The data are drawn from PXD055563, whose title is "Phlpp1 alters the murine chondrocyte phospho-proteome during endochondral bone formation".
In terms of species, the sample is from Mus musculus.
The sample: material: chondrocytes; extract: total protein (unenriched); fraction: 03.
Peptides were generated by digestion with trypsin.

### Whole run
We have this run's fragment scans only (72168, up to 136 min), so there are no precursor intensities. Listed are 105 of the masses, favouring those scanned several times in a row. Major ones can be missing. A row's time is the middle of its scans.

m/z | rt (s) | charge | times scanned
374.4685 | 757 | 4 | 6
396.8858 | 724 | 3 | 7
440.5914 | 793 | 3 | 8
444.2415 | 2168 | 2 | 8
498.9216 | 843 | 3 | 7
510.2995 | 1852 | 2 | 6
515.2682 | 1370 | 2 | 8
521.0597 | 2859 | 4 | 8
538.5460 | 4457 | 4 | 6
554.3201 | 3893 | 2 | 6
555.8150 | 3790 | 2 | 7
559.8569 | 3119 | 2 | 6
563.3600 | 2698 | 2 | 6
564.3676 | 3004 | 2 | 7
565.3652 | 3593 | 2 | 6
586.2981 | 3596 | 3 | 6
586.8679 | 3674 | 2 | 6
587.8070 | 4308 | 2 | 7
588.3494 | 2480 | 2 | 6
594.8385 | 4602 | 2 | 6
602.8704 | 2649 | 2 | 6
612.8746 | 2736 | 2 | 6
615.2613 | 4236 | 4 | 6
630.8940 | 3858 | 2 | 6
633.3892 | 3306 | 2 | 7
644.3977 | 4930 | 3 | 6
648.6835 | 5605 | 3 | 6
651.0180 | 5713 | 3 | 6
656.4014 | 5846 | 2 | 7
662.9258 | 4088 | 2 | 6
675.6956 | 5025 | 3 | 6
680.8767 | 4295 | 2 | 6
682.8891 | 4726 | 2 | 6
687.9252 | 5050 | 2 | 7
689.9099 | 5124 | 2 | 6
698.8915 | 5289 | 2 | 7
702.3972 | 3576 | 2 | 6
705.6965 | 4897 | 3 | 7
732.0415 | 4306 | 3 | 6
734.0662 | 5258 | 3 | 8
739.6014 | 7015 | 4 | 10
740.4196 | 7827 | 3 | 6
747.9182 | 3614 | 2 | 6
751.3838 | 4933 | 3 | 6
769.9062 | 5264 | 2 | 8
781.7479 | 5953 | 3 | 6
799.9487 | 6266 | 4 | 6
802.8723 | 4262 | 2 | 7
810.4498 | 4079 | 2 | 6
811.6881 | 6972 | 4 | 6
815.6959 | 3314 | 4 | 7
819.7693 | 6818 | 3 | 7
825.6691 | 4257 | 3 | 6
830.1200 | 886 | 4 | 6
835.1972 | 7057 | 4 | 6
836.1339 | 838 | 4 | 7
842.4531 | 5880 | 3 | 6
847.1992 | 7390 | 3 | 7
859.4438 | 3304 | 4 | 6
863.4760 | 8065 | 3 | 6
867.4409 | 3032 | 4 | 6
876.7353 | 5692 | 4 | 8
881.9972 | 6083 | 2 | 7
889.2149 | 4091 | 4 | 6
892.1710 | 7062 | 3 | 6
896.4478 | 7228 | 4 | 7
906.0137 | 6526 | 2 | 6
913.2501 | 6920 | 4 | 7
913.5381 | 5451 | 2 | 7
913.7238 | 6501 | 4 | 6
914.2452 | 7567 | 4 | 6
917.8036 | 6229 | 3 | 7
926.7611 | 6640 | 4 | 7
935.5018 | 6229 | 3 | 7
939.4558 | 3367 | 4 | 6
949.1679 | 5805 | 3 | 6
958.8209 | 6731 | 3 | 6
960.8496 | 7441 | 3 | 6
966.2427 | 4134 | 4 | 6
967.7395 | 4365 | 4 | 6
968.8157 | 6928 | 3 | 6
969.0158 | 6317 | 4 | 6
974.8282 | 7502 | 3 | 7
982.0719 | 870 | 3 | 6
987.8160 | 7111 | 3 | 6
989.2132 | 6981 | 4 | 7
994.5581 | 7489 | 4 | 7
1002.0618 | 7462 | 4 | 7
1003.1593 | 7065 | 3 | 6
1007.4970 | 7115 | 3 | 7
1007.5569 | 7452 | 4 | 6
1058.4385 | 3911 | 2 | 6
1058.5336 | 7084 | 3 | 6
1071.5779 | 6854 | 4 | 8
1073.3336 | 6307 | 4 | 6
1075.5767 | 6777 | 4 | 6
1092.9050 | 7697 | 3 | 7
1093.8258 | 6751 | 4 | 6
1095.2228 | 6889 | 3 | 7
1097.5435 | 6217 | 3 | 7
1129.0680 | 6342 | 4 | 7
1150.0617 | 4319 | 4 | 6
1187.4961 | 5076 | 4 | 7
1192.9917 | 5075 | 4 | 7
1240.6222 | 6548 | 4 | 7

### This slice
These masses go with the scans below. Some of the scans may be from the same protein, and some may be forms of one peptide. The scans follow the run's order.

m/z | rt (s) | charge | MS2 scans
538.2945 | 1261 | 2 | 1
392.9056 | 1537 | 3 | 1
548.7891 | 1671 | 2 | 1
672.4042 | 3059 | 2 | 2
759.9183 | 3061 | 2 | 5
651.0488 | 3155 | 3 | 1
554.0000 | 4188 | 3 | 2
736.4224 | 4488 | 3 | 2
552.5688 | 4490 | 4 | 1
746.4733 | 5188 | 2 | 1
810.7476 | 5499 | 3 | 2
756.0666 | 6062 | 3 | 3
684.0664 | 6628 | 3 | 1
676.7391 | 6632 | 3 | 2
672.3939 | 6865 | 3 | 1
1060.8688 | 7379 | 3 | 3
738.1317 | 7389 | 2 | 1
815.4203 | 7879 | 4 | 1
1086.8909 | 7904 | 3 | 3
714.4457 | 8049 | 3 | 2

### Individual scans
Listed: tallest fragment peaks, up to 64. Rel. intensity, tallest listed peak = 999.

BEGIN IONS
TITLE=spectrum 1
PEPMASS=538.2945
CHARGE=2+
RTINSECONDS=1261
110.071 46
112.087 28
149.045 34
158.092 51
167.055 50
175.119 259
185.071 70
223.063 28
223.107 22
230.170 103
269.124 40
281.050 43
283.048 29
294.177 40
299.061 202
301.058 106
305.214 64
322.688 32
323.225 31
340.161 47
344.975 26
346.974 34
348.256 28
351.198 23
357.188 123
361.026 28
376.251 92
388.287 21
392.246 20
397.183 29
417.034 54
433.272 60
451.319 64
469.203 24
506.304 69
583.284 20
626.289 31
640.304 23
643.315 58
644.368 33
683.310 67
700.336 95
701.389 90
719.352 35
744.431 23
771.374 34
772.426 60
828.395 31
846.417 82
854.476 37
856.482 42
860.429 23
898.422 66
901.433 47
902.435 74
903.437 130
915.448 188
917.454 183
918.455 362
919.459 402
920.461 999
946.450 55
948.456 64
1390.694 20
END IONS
Peak labels: 175.119 y1, 643.315 y7, 700.336 y8, 376.251 b1, 433.272 b2, 644.368 b5, 701.389 b6, 772.426 b7, 158.092 y1-NH3, 357.188 y3-H2O, 626.289 y7-NH3, 683.310 y8-NH3, 348.256 a1, 744.431 a7, 112.087 imm R-NH3, 305.214 whole tag
ID: (+304.21)-AGPGGGAER [99%]
Source protein: Steroid hormone receptor ERR1 (Esrra, O08580)

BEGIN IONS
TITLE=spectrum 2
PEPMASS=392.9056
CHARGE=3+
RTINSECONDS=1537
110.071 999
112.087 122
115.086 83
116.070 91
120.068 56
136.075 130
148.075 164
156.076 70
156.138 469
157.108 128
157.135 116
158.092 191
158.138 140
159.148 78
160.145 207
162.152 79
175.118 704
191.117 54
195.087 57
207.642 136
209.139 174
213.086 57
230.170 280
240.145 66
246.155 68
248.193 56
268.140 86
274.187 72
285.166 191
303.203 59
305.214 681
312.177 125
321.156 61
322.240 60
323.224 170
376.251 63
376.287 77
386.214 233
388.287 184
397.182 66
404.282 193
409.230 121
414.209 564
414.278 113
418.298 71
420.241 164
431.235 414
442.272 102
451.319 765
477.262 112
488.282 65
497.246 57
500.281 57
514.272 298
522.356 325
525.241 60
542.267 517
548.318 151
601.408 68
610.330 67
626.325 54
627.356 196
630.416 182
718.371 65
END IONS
Peak labels: 451.319 y1, 522.356 y2, 285.166 b2, 414.209 b3, 542.267 b4, 268.140 b2-NH3, 397.182 b3-NH3, 525.241 b4-NH3, 386.214 a3, 514.272 a4, 112.087 imm R-NH3, 305.214 whole tag
ID: RQEQIAK(+304.21) [98%]
Source protein: Small ribosomal subunit protein eS6 (Rps6, P62754)

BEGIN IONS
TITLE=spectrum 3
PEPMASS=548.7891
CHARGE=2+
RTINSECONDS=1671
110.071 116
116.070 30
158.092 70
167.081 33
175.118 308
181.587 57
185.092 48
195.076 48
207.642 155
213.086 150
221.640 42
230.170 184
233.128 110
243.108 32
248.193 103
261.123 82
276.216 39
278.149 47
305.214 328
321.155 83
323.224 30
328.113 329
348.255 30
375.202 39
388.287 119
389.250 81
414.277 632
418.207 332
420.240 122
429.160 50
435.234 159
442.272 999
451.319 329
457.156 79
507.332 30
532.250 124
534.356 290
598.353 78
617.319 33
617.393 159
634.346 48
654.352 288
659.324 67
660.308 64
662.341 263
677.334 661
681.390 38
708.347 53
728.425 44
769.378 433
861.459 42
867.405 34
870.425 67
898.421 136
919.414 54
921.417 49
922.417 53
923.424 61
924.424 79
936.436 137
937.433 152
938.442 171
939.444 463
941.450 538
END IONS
Peak labels: no assignments
ID: unassigned

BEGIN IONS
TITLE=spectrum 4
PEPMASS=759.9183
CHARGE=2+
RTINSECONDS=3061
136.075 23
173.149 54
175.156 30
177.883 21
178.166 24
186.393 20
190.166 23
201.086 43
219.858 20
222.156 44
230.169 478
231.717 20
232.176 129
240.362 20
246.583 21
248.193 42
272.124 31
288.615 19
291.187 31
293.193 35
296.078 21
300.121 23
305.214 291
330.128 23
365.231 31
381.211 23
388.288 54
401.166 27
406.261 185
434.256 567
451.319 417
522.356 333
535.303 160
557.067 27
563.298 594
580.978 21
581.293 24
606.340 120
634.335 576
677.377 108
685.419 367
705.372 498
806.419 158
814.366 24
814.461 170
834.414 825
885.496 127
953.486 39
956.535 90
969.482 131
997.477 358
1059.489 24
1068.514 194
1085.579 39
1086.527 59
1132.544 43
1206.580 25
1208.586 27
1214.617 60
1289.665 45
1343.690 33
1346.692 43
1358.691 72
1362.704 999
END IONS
Peak labels: 451.319 y1, 522.356 y2, 685.419 y3, 814.461 y4, 885.496 y5, 956.535 y6, 1085.579 y7, 434.256 b1, 563.298 b2, 634.335 b3, 705.372 b4, 834.414 b5, 997.477 b6, 1068.514 b7, 406.261 a1, 535.303 a2, 606.340 a3, 677.377 a4, 806.419 a5, 969.482 a6, 201.086 internal EA, 272.124 internal EAA, 401.166 internal EAAE, 136.075 imm Y, 305.214 whole tag
ID: (+304.21)-EEAAEYAK(+304.21) [99%]
Source protein: Small ribosomal subunit protein eS6 (Rps6, P62754)

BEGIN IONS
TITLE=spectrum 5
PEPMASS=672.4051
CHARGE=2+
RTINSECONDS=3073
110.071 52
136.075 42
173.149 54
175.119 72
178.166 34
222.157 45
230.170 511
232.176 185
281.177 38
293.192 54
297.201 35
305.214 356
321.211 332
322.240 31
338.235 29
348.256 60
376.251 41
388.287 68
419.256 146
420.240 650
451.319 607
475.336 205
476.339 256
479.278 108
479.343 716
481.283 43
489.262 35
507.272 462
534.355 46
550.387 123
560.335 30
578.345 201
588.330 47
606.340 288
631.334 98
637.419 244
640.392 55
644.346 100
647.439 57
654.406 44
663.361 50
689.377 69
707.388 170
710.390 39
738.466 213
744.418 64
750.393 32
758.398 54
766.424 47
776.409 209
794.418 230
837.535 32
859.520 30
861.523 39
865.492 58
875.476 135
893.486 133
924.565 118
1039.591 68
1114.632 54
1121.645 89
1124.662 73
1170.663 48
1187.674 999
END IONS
Peak labels: 451.319 y1, 550.387 y2, 637.419 y3, 738.466 y4, 837.535 y5, 924.565 y6, 420.240 b1, 507.272 b2, 606.340 b3, 707.388 b4, 794.418 b5, 893.486 b6, 489.262 b2-H2O, 588.330 b3-H2O, 689.377 b4-H2O, 776.409 b5-H2O, 875.476 b6-H2O, 479.278 a2, 578.345 a3, 766.424 a5, 865.492 a6, 305.214 whole tag
ID: (+304.21)-DSVTSVK(+304.21) [99%]
Source protein: ADP-ribosylation factor-like protein 6 (Arl6, O88848)

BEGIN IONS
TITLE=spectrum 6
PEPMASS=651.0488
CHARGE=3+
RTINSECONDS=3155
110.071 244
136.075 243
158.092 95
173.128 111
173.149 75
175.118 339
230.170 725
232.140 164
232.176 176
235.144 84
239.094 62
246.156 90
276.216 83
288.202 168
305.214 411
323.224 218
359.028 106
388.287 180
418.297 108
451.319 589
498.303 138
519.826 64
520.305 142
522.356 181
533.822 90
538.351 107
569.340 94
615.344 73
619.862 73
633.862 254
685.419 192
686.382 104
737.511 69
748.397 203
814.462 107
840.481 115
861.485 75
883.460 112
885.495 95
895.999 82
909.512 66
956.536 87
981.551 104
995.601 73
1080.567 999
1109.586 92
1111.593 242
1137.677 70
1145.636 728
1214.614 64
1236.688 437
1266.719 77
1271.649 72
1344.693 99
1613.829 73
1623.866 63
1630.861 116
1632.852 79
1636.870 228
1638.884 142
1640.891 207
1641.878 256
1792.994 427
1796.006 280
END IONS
Compared with scan 4, the neutral mass is about 432.30 Da heavier. Shared peaks include scan 4's y1, y2, y3, y4, y5 and y6. Moved by the same mass: that scan's b2 to 995.601 (b3 here), b4 to 1137.677 (b5 here), b5 to 1266.719 (b6 here).
Peak labels: 451.319 y1, 522.356 y2, 685.419 y3, 814.462 y4, 885.495 y5, 956.536 y6, 1214.614 y8, 737.511 b1, 995.601 b3, 498.303 b3^2+, 533.822 b4^2+, 1137.677 b5, 569.340 b5^2+, 1266.719 b6, 633.862 b6^2+, 136.075 imm Y, 305.214 whole tag
ID: (+304.21)-K(+304.21)EEAAEYAK(+304.21) [99%]
Source protein: Small ribosomal subunit protein eS6 (Rps6, P62754)

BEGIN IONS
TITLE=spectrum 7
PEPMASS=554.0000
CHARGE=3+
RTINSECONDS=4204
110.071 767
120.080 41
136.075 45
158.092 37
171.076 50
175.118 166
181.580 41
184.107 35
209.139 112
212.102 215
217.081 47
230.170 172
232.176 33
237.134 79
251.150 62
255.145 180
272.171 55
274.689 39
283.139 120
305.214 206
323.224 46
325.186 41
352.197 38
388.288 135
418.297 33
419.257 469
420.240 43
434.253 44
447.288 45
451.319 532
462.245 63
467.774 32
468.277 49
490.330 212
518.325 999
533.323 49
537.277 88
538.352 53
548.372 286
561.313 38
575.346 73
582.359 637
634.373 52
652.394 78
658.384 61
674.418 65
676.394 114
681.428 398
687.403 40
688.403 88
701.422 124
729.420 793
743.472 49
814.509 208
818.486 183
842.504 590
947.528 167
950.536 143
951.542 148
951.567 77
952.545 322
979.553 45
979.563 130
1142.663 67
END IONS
Peak labels: 451.319 y1, 582.359 y2, 681.428 y3, 818.486 y4, 1142.663 y7, 419.257 b1, 518.325 b2, 729.420 b4, 842.504 b5, 979.563 b6, 490.330 a2, 701.422 a4, 814.509 a5, 951.567 a6, 184.107 internal PN-CO, 209.139 internal HV-CO, 212.102 internal PN, 237.134 internal HV, 251.150 internal LH, 325.186 internal PNL, 462.245 internal PNLH, 561.313 internal PNLHV, 110.071 imm H, 305.214 whole tag
ID: (+304.21)-NVPNLHVMK(+304.21) [99%]
Source protein: Small ribosomal subunit protein eS10 (Gm49804, A0A3B2W864)

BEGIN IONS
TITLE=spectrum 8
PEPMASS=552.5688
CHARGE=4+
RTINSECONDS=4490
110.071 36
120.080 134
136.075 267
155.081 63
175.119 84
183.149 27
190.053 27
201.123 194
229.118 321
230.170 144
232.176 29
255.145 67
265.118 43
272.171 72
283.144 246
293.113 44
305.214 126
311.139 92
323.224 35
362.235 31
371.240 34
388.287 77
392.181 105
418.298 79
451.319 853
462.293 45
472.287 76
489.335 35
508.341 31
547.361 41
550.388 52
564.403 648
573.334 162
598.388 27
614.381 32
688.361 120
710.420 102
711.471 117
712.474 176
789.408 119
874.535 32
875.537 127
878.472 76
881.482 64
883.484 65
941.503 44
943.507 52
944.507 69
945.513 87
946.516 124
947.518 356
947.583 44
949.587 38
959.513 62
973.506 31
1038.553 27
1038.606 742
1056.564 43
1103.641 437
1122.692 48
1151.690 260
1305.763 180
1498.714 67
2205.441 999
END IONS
Peak labels: 175.119 y1, 272.171 y2, 371.240 y3, 472.287 y4, 573.334 y5, 688.361 y6, 789.408 y7, 959.513 y9, 1056.564 y10, 362.235 b1, 462.293 b3^2+, 1038.606 b4, 1151.690 b5, 1305.763 b7, 255.145 y2-NH3, 941.503 y9-H2O, 1038.553 y10-H2O, 305.214 whole tag
ID: (+304.21)-GEK(+304.21)DIPGLTDTTVPR [99%]
Source protein: Small ribosomal subunit protein eS6 (Rps6, P62754)

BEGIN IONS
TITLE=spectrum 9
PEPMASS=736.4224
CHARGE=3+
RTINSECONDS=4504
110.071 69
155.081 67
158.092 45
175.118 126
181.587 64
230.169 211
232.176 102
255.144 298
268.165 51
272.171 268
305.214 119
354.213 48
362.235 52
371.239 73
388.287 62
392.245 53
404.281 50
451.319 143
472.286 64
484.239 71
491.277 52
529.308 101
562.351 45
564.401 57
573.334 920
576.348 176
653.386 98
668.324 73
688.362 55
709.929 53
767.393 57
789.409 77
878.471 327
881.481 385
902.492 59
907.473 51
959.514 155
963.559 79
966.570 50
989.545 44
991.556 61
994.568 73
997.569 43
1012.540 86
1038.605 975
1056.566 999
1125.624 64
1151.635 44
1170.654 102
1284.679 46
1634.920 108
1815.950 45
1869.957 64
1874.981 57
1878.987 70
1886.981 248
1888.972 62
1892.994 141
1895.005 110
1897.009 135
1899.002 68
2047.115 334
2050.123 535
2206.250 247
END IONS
The same neutral mass as scan 8, in a different charge state and at about the same time. Shared peaks include that scan's y2, y3, y4, y5, y6, y7, y9 and y10.
Peak labels: 175.118 y1, 272.171 y2, 371.239 y3, 472.286 y4, 573.334 y5, 688.362 y6, 789.409 y7, 902.492 y8, 959.514 y9, 1056.566 y10, 1284.679 y12, 362.235 b1, 491.277 b2, 1038.605 b4, 576.348 b5^2+, 653.386 b7^2+, 709.929 b8^2+, 1634.920 b10, 158.092 y1-NH3, 255.144 y2-NH3, 354.213 y3-NH3, 1151.635 y11-H2O, 155.081 internal PG, 268.165 internal IPG, 484.239 internal PGLTD, 562.351 internal EK(+304.21), 305.214 whole tag
ID: (+304.21)-GEK(+304.21)DIPGLTDTTVPR [99%]
Source protein: Small ribosomal subunit protein eS6 (Rps6, P62754)

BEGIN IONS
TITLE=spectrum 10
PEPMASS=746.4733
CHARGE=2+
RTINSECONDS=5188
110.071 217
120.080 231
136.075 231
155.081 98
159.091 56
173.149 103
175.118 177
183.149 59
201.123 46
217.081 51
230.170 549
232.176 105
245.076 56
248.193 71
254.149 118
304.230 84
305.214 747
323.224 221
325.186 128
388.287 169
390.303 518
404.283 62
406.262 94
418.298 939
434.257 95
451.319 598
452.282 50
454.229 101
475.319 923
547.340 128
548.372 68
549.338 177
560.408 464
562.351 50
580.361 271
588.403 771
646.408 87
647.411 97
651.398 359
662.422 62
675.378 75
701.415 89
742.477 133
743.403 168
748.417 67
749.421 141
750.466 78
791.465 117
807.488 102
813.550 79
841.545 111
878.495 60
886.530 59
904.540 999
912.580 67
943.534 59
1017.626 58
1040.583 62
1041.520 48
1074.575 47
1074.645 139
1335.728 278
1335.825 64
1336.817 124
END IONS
Peak labels: 451.319 y1, 580.361 y2, 651.398 y3, 750.466 y4, 807.488 y5, 904.540 y6, 1017.626 y7, 1074.645 y8, 418.298 b1, 475.319 b2, 588.403 b3, 742.477 b5, 841.545 b6, 912.580 b7, 562.351 y2-H2O, 886.530 y6-H2O, 390.303 a1, 560.408 a3, 813.550 a6, 155.081 internal PG, 254.149 internal PGV, 325.186 internal GLPG, 454.229 internal PGVAE, 305.214 whole tag
ID: (+304.21)-IGLPGVAEK(+304.21) [99%]
Source protein: Exosome complex component RRP46 (Exosc5, Q9CRA8)

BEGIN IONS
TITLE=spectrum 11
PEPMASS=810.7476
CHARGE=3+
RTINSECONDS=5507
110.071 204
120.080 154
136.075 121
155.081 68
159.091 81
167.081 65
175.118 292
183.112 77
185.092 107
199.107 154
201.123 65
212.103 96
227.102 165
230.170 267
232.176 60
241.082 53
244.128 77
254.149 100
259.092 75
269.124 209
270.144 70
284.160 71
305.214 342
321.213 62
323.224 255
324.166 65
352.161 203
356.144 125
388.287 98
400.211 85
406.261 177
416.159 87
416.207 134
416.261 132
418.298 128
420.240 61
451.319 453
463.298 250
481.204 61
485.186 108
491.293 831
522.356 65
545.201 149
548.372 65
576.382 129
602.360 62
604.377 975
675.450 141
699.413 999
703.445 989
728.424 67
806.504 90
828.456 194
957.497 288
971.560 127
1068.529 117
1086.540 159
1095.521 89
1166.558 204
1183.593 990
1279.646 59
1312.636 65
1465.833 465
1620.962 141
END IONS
Peak labels: 175.118 y1, 416.261 y4, 602.360 y6, 699.413 y7, 828.456 y8, 957.497 y9, 1086.540 y10, 1183.593 y11, 1312.636 y12, 491.293 b1, 604.377 b2, 703.445 b3, 971.560 b7, 1068.529 y10-H2O, 1166.558 y11-NH3, 463.298 a1, 576.382 a2, 675.450 a3, 155.081 internal PG, 167.081 internal PS-H2O, 185.092 internal PS, 199.107 internal EP-CO, 212.103 internal PGG, 227.102 internal EP, 241.082 internal EE-H2O, 254.149 internal VPG, 259.092 internal EE, 269.124 internal PGGG, 284.160 internal PSV, 356.144 internal EPE, 416.159 internal PGGGM(+15.99), 485.186 internal EPEE, 545.201 internal PGGGM(+15.99)E, 159.091 imm W, 305.214 whole tag
ID: (+304.21)-WIVPGGGM(+15.99)EPEEEPSVAAVR [99%]
Source protein: Small ribosomal subunit protein eS10 (Gm49804, A0A3B2W864)

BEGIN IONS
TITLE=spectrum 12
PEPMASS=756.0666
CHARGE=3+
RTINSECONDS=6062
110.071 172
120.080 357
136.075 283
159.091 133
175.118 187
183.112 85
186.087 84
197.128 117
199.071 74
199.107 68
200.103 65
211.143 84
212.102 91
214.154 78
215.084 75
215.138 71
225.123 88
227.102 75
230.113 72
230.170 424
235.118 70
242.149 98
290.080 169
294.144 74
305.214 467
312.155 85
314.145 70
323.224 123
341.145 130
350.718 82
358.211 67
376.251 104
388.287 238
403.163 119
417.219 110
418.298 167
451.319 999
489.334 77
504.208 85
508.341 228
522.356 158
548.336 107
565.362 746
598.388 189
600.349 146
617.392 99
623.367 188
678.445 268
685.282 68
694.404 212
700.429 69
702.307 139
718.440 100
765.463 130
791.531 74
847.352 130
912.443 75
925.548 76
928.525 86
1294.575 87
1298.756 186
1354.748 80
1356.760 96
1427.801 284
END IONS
Peak labels: 451.319 y1, 565.362 y2, 678.445 y3, 791.531 y4, 242.149 b2, 548.336 y2-NH3, 225.123 b2-NH3, 312.155 b3-NH3, 214.154 a2, 314.145 internal QGQ, 403.163 internal LC(+57.02)E, 305.214 whole tag
ID: QLSAQGQMTQLC(+57.02)ELINK(+304.21) [90%]
Source protein: COP9 signalosome complex subunit 3 (Cops3, O88543)

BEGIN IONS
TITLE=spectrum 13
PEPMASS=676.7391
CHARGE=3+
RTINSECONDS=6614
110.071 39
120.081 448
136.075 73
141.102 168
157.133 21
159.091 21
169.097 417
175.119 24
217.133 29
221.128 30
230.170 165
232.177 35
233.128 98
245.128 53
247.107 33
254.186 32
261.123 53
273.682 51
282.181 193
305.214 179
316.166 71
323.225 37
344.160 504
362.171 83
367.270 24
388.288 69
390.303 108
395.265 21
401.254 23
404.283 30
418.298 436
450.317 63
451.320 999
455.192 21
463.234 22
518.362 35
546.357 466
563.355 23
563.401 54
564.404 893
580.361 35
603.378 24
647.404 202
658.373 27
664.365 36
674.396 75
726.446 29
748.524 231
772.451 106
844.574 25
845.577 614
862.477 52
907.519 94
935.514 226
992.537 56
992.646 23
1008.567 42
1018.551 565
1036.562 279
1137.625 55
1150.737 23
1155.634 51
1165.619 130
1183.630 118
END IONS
Peak labels: 451.320 y1, 564.404 y2, 748.524 y4, 845.577 y5, 992.646 y6, 418.298 b1, 546.357 b2, 772.451 b4, 935.514 b5, 1036.562 b6, 1183.630 b7, 658.373 b3-NH3, 1018.551 b6-H2O, 1165.619 b7-H2O, 390.303 a1, 518.362 a2, 647.404 a3, 907.519 a5, 1008.567 a6, 1155.634 a7, 141.102 internal PA-CO, 169.097 internal PA, 217.133 internal FP-CO, 233.128 internal PY-CO, 245.128 internal FP, 261.123 internal PY, 282.181 internal PAI, 316.166 internal FPA, 344.160 internal PYT-H2O, 362.171 internal PYT, 395.265 internal PAIL, 120.081 imm F, 136.075 imm Y, 305.214 whole tag
ID: (+304.21)-IQEPYTFPAILK(+304.21) [99%]
Source protein: N-acetylglucosamine-6-sulfatase (Gns, Q8BFR4)

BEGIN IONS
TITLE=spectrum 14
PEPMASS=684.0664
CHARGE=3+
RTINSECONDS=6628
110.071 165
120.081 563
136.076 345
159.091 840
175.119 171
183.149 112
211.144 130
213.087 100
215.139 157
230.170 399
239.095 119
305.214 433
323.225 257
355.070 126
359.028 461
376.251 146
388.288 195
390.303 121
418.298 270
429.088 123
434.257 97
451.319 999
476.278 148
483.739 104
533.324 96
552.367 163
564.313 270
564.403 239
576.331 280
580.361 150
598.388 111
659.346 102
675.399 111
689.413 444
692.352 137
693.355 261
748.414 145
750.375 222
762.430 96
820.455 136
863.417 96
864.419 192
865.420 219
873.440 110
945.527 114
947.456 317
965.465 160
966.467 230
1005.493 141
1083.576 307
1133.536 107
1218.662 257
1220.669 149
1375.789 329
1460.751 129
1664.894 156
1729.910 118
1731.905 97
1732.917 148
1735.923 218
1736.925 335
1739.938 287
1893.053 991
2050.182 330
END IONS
Peak labels: no assignments
ID: no peptide assigned

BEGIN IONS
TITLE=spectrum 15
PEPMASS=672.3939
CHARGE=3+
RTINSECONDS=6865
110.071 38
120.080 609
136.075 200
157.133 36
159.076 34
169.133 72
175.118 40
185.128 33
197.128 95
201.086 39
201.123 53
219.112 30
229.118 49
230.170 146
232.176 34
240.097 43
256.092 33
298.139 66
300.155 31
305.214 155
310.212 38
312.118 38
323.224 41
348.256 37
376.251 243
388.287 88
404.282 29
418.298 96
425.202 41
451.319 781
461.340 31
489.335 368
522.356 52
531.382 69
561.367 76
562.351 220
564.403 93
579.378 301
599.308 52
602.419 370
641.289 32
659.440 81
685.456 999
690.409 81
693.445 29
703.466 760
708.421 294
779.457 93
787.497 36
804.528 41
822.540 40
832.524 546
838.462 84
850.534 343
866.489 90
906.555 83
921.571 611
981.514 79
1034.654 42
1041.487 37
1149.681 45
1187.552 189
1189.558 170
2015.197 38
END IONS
Peak labels: 451.319 y1, 579.378 y2, 708.421 y3, 779.457 y4, 866.489 y5, 981.514 y6, 376.251 b1, 489.335 b2, 602.419 b3, 703.466 b4, 850.534 b5, 921.571 b6, 1034.654 b7, 1149.681 b8, 561.367 y2-H2O, 562.351 y2-NH3, 690.409 y3-H2O, 685.456 b4-H2O, 832.524 b5-H2O, 348.256 a1, 461.340 a2, 822.540 a5, 157.133 internal AL-CO, 159.076 internal SA, 185.128 internal AL, 201.086 internal AE, 201.123 internal LD-CO, 219.112 internal FA, 229.118 internal LD, 300.155 internal ALD, 120.080 imm F, 305.214 whole tag
ID: (+304.21)-AILTFALDSAEQK(+304.21) [99%]
Source protein: Exosome complex component RRP46 (Exosc5, Q9CRA8)

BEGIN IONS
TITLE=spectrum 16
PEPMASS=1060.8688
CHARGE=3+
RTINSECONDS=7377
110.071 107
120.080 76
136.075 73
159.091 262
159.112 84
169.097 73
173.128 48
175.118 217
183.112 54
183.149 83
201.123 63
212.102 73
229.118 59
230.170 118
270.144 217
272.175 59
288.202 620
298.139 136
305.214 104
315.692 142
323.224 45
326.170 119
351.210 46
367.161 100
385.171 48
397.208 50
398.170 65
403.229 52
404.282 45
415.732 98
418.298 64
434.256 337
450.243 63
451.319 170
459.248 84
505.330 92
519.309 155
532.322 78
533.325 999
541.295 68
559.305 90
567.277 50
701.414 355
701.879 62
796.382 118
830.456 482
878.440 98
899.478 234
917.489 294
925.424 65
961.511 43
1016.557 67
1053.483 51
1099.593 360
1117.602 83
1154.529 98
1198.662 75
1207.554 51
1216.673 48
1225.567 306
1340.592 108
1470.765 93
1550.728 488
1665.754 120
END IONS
Peak labels: 175.118 y1, 288.202 y2, 403.229 y3, 796.382 y6, 925.424 y7, 1053.483 y8, 1154.529 y9, 1225.567 y10, 1340.592 y11, 1550.728 y13, 1665.754 y14, 434.256 b1, 533.325 b2, 701.414 b4, 830.456 b5, 917.489 b6, 1016.557 b7, 1117.602 b8, 1216.673 b9, 1207.554 y10-H2O, 899.478 b6-H2O, 1099.593 b8-H2O, 1198.662 b9-H2O, 505.330 a2, 169.097 internal PA, 173.128 internal VT-CO, 183.112 internal VT-H2O, 201.123 internal VT, 229.118 internal ID, 298.139 internal PAE, 326.170 internal IDP, 385.171 internal PAES, 397.208 internal VPAE, 136.075 imm Y, 159.091 imm W, 305.214 whole tag
ID: (+304.21)-EVPAESVTVWIDPLDATQEYTEDLR [99%]
Source protein: Golgi-resident adenosine 3',5'-bisphosphate 3'-phosphatase (Bpnt2, Q80V26)

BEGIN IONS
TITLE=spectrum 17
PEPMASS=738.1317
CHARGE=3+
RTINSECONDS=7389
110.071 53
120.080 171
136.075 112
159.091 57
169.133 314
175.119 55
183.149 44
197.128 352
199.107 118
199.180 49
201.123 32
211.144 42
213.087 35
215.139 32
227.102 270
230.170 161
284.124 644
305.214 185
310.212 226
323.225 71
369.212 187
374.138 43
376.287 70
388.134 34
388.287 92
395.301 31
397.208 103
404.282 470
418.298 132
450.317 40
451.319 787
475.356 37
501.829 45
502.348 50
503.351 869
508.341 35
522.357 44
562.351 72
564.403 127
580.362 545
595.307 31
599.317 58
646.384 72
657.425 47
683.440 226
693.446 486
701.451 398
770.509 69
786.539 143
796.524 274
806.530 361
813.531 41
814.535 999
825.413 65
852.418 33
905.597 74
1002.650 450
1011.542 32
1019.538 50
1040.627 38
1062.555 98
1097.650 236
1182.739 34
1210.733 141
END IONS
Peak labels: 451.319 y1, 580.362 y2, 693.446 y3, 806.530 y4, 905.597 y5, 1002.650 y6, 501.829 y6^2+, 404.282 b1, 503.351 b2, 701.451 b4, 814.535 b5, 1040.627 b7, 1097.650 b8, 1210.733 b9, 562.351 y2-H2O, 683.440 b4-H2O, 796.524 b5-H2O, 376.287 a1, 475.356 a2, 786.539 a5, 1182.739 a9, 169.133 internal VP-CO, 183.149 internal LP-CO, 197.128 internal VP, 199.107 internal PT, 211.144 internal LP, 215.139 internal TL, 227.102 internal PE, 284.124 internal PEG, 310.212 internal LPV, 397.208 internal LPEG, 595.307 internal PTLPEG, 305.214 whole tag
ID: (+304.21)-VVPTLPEGLPVLLEK(+304.21) [99%]
Source protein: Ubinuclein-2 (Ubn2, Q80WC1)

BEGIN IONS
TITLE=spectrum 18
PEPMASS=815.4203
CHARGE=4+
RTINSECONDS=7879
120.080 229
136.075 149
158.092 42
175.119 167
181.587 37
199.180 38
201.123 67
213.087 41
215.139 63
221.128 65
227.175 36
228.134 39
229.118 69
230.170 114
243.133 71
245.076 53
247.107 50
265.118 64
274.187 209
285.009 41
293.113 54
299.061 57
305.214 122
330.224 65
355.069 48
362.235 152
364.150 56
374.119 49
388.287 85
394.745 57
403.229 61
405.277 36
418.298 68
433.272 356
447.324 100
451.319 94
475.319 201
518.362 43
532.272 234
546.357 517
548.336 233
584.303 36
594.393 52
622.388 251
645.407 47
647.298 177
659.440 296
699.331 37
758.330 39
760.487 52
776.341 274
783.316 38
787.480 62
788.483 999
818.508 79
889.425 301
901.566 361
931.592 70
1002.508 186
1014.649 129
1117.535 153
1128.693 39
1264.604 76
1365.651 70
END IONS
Peak labels: 175.119 y1, 274.187 y2, 403.229 y3, 532.272 y4, 647.298 y5, 776.341 y6, 889.425 y7, 1002.508 y8, 1117.535 y9, 1264.604 y10, 1365.651 y11, 433.272 b1, 546.357 b2, 659.440 b3, 788.483 b4, 901.566 b5, 1014.649 b6, 1128.693 b7, 158.092 y1-NH3, 758.330 y6-H2O, 405.277 a1, 518.362 a2, 760.487 a4, 199.180 internal IL-CO, 201.123 internal VE-CO, 215.139 internal LE-CO, 227.175 internal IL, 228.134 internal LN, 229.118 internal VE, 243.133 internal LE, 245.076 internal ED, 265.118 internal EY-CO, 293.113 internal EY, 364.150 internal TFD, 374.119 internal EDE, 120.080 imm F, 136.075 imm Y, 305.214 whole tag
ID: (+304.21)-QILEILNSTGVEYETFDILEDEEVR [99%]
Source protein: Glutaredoxin-3 (Glrx3, Q9CQM9)

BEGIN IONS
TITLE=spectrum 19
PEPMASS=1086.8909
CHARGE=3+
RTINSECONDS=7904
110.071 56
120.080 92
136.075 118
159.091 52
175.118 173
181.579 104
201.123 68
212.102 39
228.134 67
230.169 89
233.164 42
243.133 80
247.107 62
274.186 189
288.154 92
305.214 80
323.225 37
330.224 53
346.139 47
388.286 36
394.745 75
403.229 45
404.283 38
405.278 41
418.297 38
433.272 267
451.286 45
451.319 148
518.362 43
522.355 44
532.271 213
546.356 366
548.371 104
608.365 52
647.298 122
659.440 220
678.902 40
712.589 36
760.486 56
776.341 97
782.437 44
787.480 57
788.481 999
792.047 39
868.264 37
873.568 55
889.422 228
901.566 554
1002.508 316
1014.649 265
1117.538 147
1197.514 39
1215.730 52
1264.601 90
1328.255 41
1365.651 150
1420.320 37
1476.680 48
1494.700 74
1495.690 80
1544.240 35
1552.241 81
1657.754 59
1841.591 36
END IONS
Same neutral mass as scan 18, at another charge and at about the same time. The peaks in common include that scan's y4, y5, y6, y7, y8, y9, y10 and y11.
Peak labels: 175.118 y1, 274.186 y2, 403.229 y3, 532.271 y4, 647.298 y5, 776.341 y6, 889.422 y7, 1002.508 y8, 1117.538 y9, 1264.601 y10, 1365.651 y11, 1494.700 y12, 1657.754 y13, 433.272 b1, 546.356 b2, 659.440 b3, 788.481 b4, 901.566 b5, 1014.649 b6, 1215.730 b8, 1476.680 y12-H2O, 405.278 a1, 518.362 a2, 760.486 a4, 873.568 a5, 228.134 internal LN, 243.133 internal LE, 120.080 imm F, 136.075 imm Y, 305.214 whole tag
ID: (+304.21)-QILEILNSTGVEYETFDILEDEEVR [99%]
Source protein: Glutaredoxin-3 (Glrx3, Q9CQM9)

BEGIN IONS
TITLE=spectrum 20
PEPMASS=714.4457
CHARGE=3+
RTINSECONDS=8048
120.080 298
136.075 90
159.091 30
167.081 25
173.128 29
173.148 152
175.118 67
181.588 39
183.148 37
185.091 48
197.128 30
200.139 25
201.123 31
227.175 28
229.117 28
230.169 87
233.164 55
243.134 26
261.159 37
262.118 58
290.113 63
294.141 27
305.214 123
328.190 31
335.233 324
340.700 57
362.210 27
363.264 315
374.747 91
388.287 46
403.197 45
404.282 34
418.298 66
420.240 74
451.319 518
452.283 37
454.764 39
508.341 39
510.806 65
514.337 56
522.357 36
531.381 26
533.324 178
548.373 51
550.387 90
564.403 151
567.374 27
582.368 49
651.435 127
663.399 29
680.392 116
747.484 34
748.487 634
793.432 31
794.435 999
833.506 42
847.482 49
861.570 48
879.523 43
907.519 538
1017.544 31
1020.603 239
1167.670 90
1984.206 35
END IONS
Peak labels: 451.319 y1, 564.403 y2, 651.435 y3, 748.487 y4, 374.747 y4^2+, 861.570 y5, 420.240 b1, 533.324 b2, 680.392 b3, 794.435 b4, 907.519 b5, 1020.603 b6, 1167.670 b7, 879.523 a5, 167.081 internal PS-H2O, 173.128 internal SL-CO, 185.091 internal PS, 201.123 internal SL, 227.175 internal LL, 233.164 internal IF-CO, 261.159 internal IF, 262.118 internal FN, 120.080 imm F, 305.214 whole tag
ID: (+304.21)-DIFNLLFLLPSLK(+304.21) [99%]
Source protein: Ubiquitin carboxyl-terminal hydrolase 34 (Usp34, F6WJB7)

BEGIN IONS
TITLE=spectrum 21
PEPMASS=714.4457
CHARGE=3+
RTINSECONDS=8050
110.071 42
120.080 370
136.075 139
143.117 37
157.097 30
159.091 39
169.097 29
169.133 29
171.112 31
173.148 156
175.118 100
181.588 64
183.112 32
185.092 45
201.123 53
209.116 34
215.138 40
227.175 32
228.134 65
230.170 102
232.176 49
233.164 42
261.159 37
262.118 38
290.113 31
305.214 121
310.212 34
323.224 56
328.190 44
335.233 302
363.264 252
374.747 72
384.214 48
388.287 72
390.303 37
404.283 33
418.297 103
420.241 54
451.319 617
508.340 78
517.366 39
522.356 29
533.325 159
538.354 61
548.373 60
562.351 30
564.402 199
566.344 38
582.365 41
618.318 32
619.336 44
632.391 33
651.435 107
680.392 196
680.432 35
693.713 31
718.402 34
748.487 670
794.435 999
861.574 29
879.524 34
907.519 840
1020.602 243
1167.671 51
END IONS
Same precursor as scan 20 and at about the same time. Shared peaks include scan 20's b6, b7, y1, y2, y3, y4, y4^2+ and y5.
Peak labels: 451.319 y1, 564.402 y2, 651.435 y3, 748.487 y4, 374.747 y4^2+, 861.574 y5, 420.241 b1, 533.325 b2, 680.392 b3, 794.435 b4, 907.519 b5, 1020.602 b6, 1167.671 b7, 879.524 a5, 157.097 internal PS-CO, 183.112 internal SL-H2O, 185.092 internal PS, 201.123 internal SL, 227.175 internal LL, 228.134 internal NL, 233.164 internal IF-CO, 261.159 internal IF, 262.118 internal FN, 120.080 imm F, 305.214 whole tag
ID: (+304.21)-DIFNLLFLLPSLK(+304.21) [99%]
Source protein: Ubiquitin carboxyl-terminal hydrolase 34 (Usp34, F6WJB7)

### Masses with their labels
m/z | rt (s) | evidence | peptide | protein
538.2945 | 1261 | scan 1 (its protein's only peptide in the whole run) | (+304.21)-AGPGGGAER | Esrra (rests on one peptide)
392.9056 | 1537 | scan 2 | RQEQIAK(+304.21) | Rps6
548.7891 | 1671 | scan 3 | not assigned | -
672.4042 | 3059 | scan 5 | (+304.21)-DSVTSVK(+304.21) | Arl6
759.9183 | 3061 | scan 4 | (+304.21)-EEAAEYAK(+304.21) | Rps6
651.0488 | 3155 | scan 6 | (+304.21)-K(+304.21)EEAAEYAK(+304.21) | Rps6
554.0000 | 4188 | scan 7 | (+304.21)-NVPNLHVMK(+304.21) | Small ribosomal subunit protein eS10 (A0A3B2W864)
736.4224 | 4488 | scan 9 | (+304.21)-GEK(+304.21)DIPGLTDTTVPR | Rps6
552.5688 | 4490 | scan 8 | (+304.21)-GEK(+304.21)DIPGLTDTTVPR | Rps6
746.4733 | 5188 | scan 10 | (+304.21)-IGLPGVAEK(+304.21) | Exosc5
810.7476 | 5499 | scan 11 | (+304.21)-WIVPGGGM(+15.99)EPEEEPSVAAVR | Small ribosomal subunit protein eS10 (A0A3B2W864)
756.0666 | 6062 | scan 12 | QLSAQGQMTQLC(+57.02)ELINK(+304.21) | Cops3
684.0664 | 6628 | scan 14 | not assigned | -
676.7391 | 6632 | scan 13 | (+304.21)-IQEPYTFPAILK(+304.21) | Gns
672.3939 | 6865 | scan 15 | (+304.21)-AILTFALDSAEQK(+304.21) | Exosc5
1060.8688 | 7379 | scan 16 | (+304.21)-EVPAESVTVWIDPLDATQEYTEDLR | Bpnt2
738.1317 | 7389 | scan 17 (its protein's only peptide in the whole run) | (+304.21)-VVPTLPEGLPVLLEK(+304.21) | Ubn2 (rests on one peptide)
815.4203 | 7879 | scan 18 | (+304.21)-QILEILNSTGVEYETFDILEDEEVR | Glrx3
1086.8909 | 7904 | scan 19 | (+304.21)-QILEILNSTGVEYETFDILEDEEVR | Glrx3
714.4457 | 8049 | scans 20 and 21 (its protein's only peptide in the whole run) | (+304.21)-DIFNLLFLLPSLK(+304.21) | Usp34 (rests on one peptide)

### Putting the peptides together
- Scans 2, 4, 6, 8 and 9: 4 peptides of Small ribosomal subunit protein eS6 (Rps6, P62754). These scans cover residues 117-131, 203-211 and 224-230 of its 249 residues.
- Scans 7 and 11: 2 peptides of Small ribosomal subunit protein eS10 (Gm49804, A0A3B2W864). These scans cover residues 39-47 and 165-184 of its 287 residues.
- Scans 10 and 15: 2 peptides of Exosome complex component RRP46 (Exosc5, Q9CRA8). These scans cover residues 84-92 and 179-191 of its 235 residues.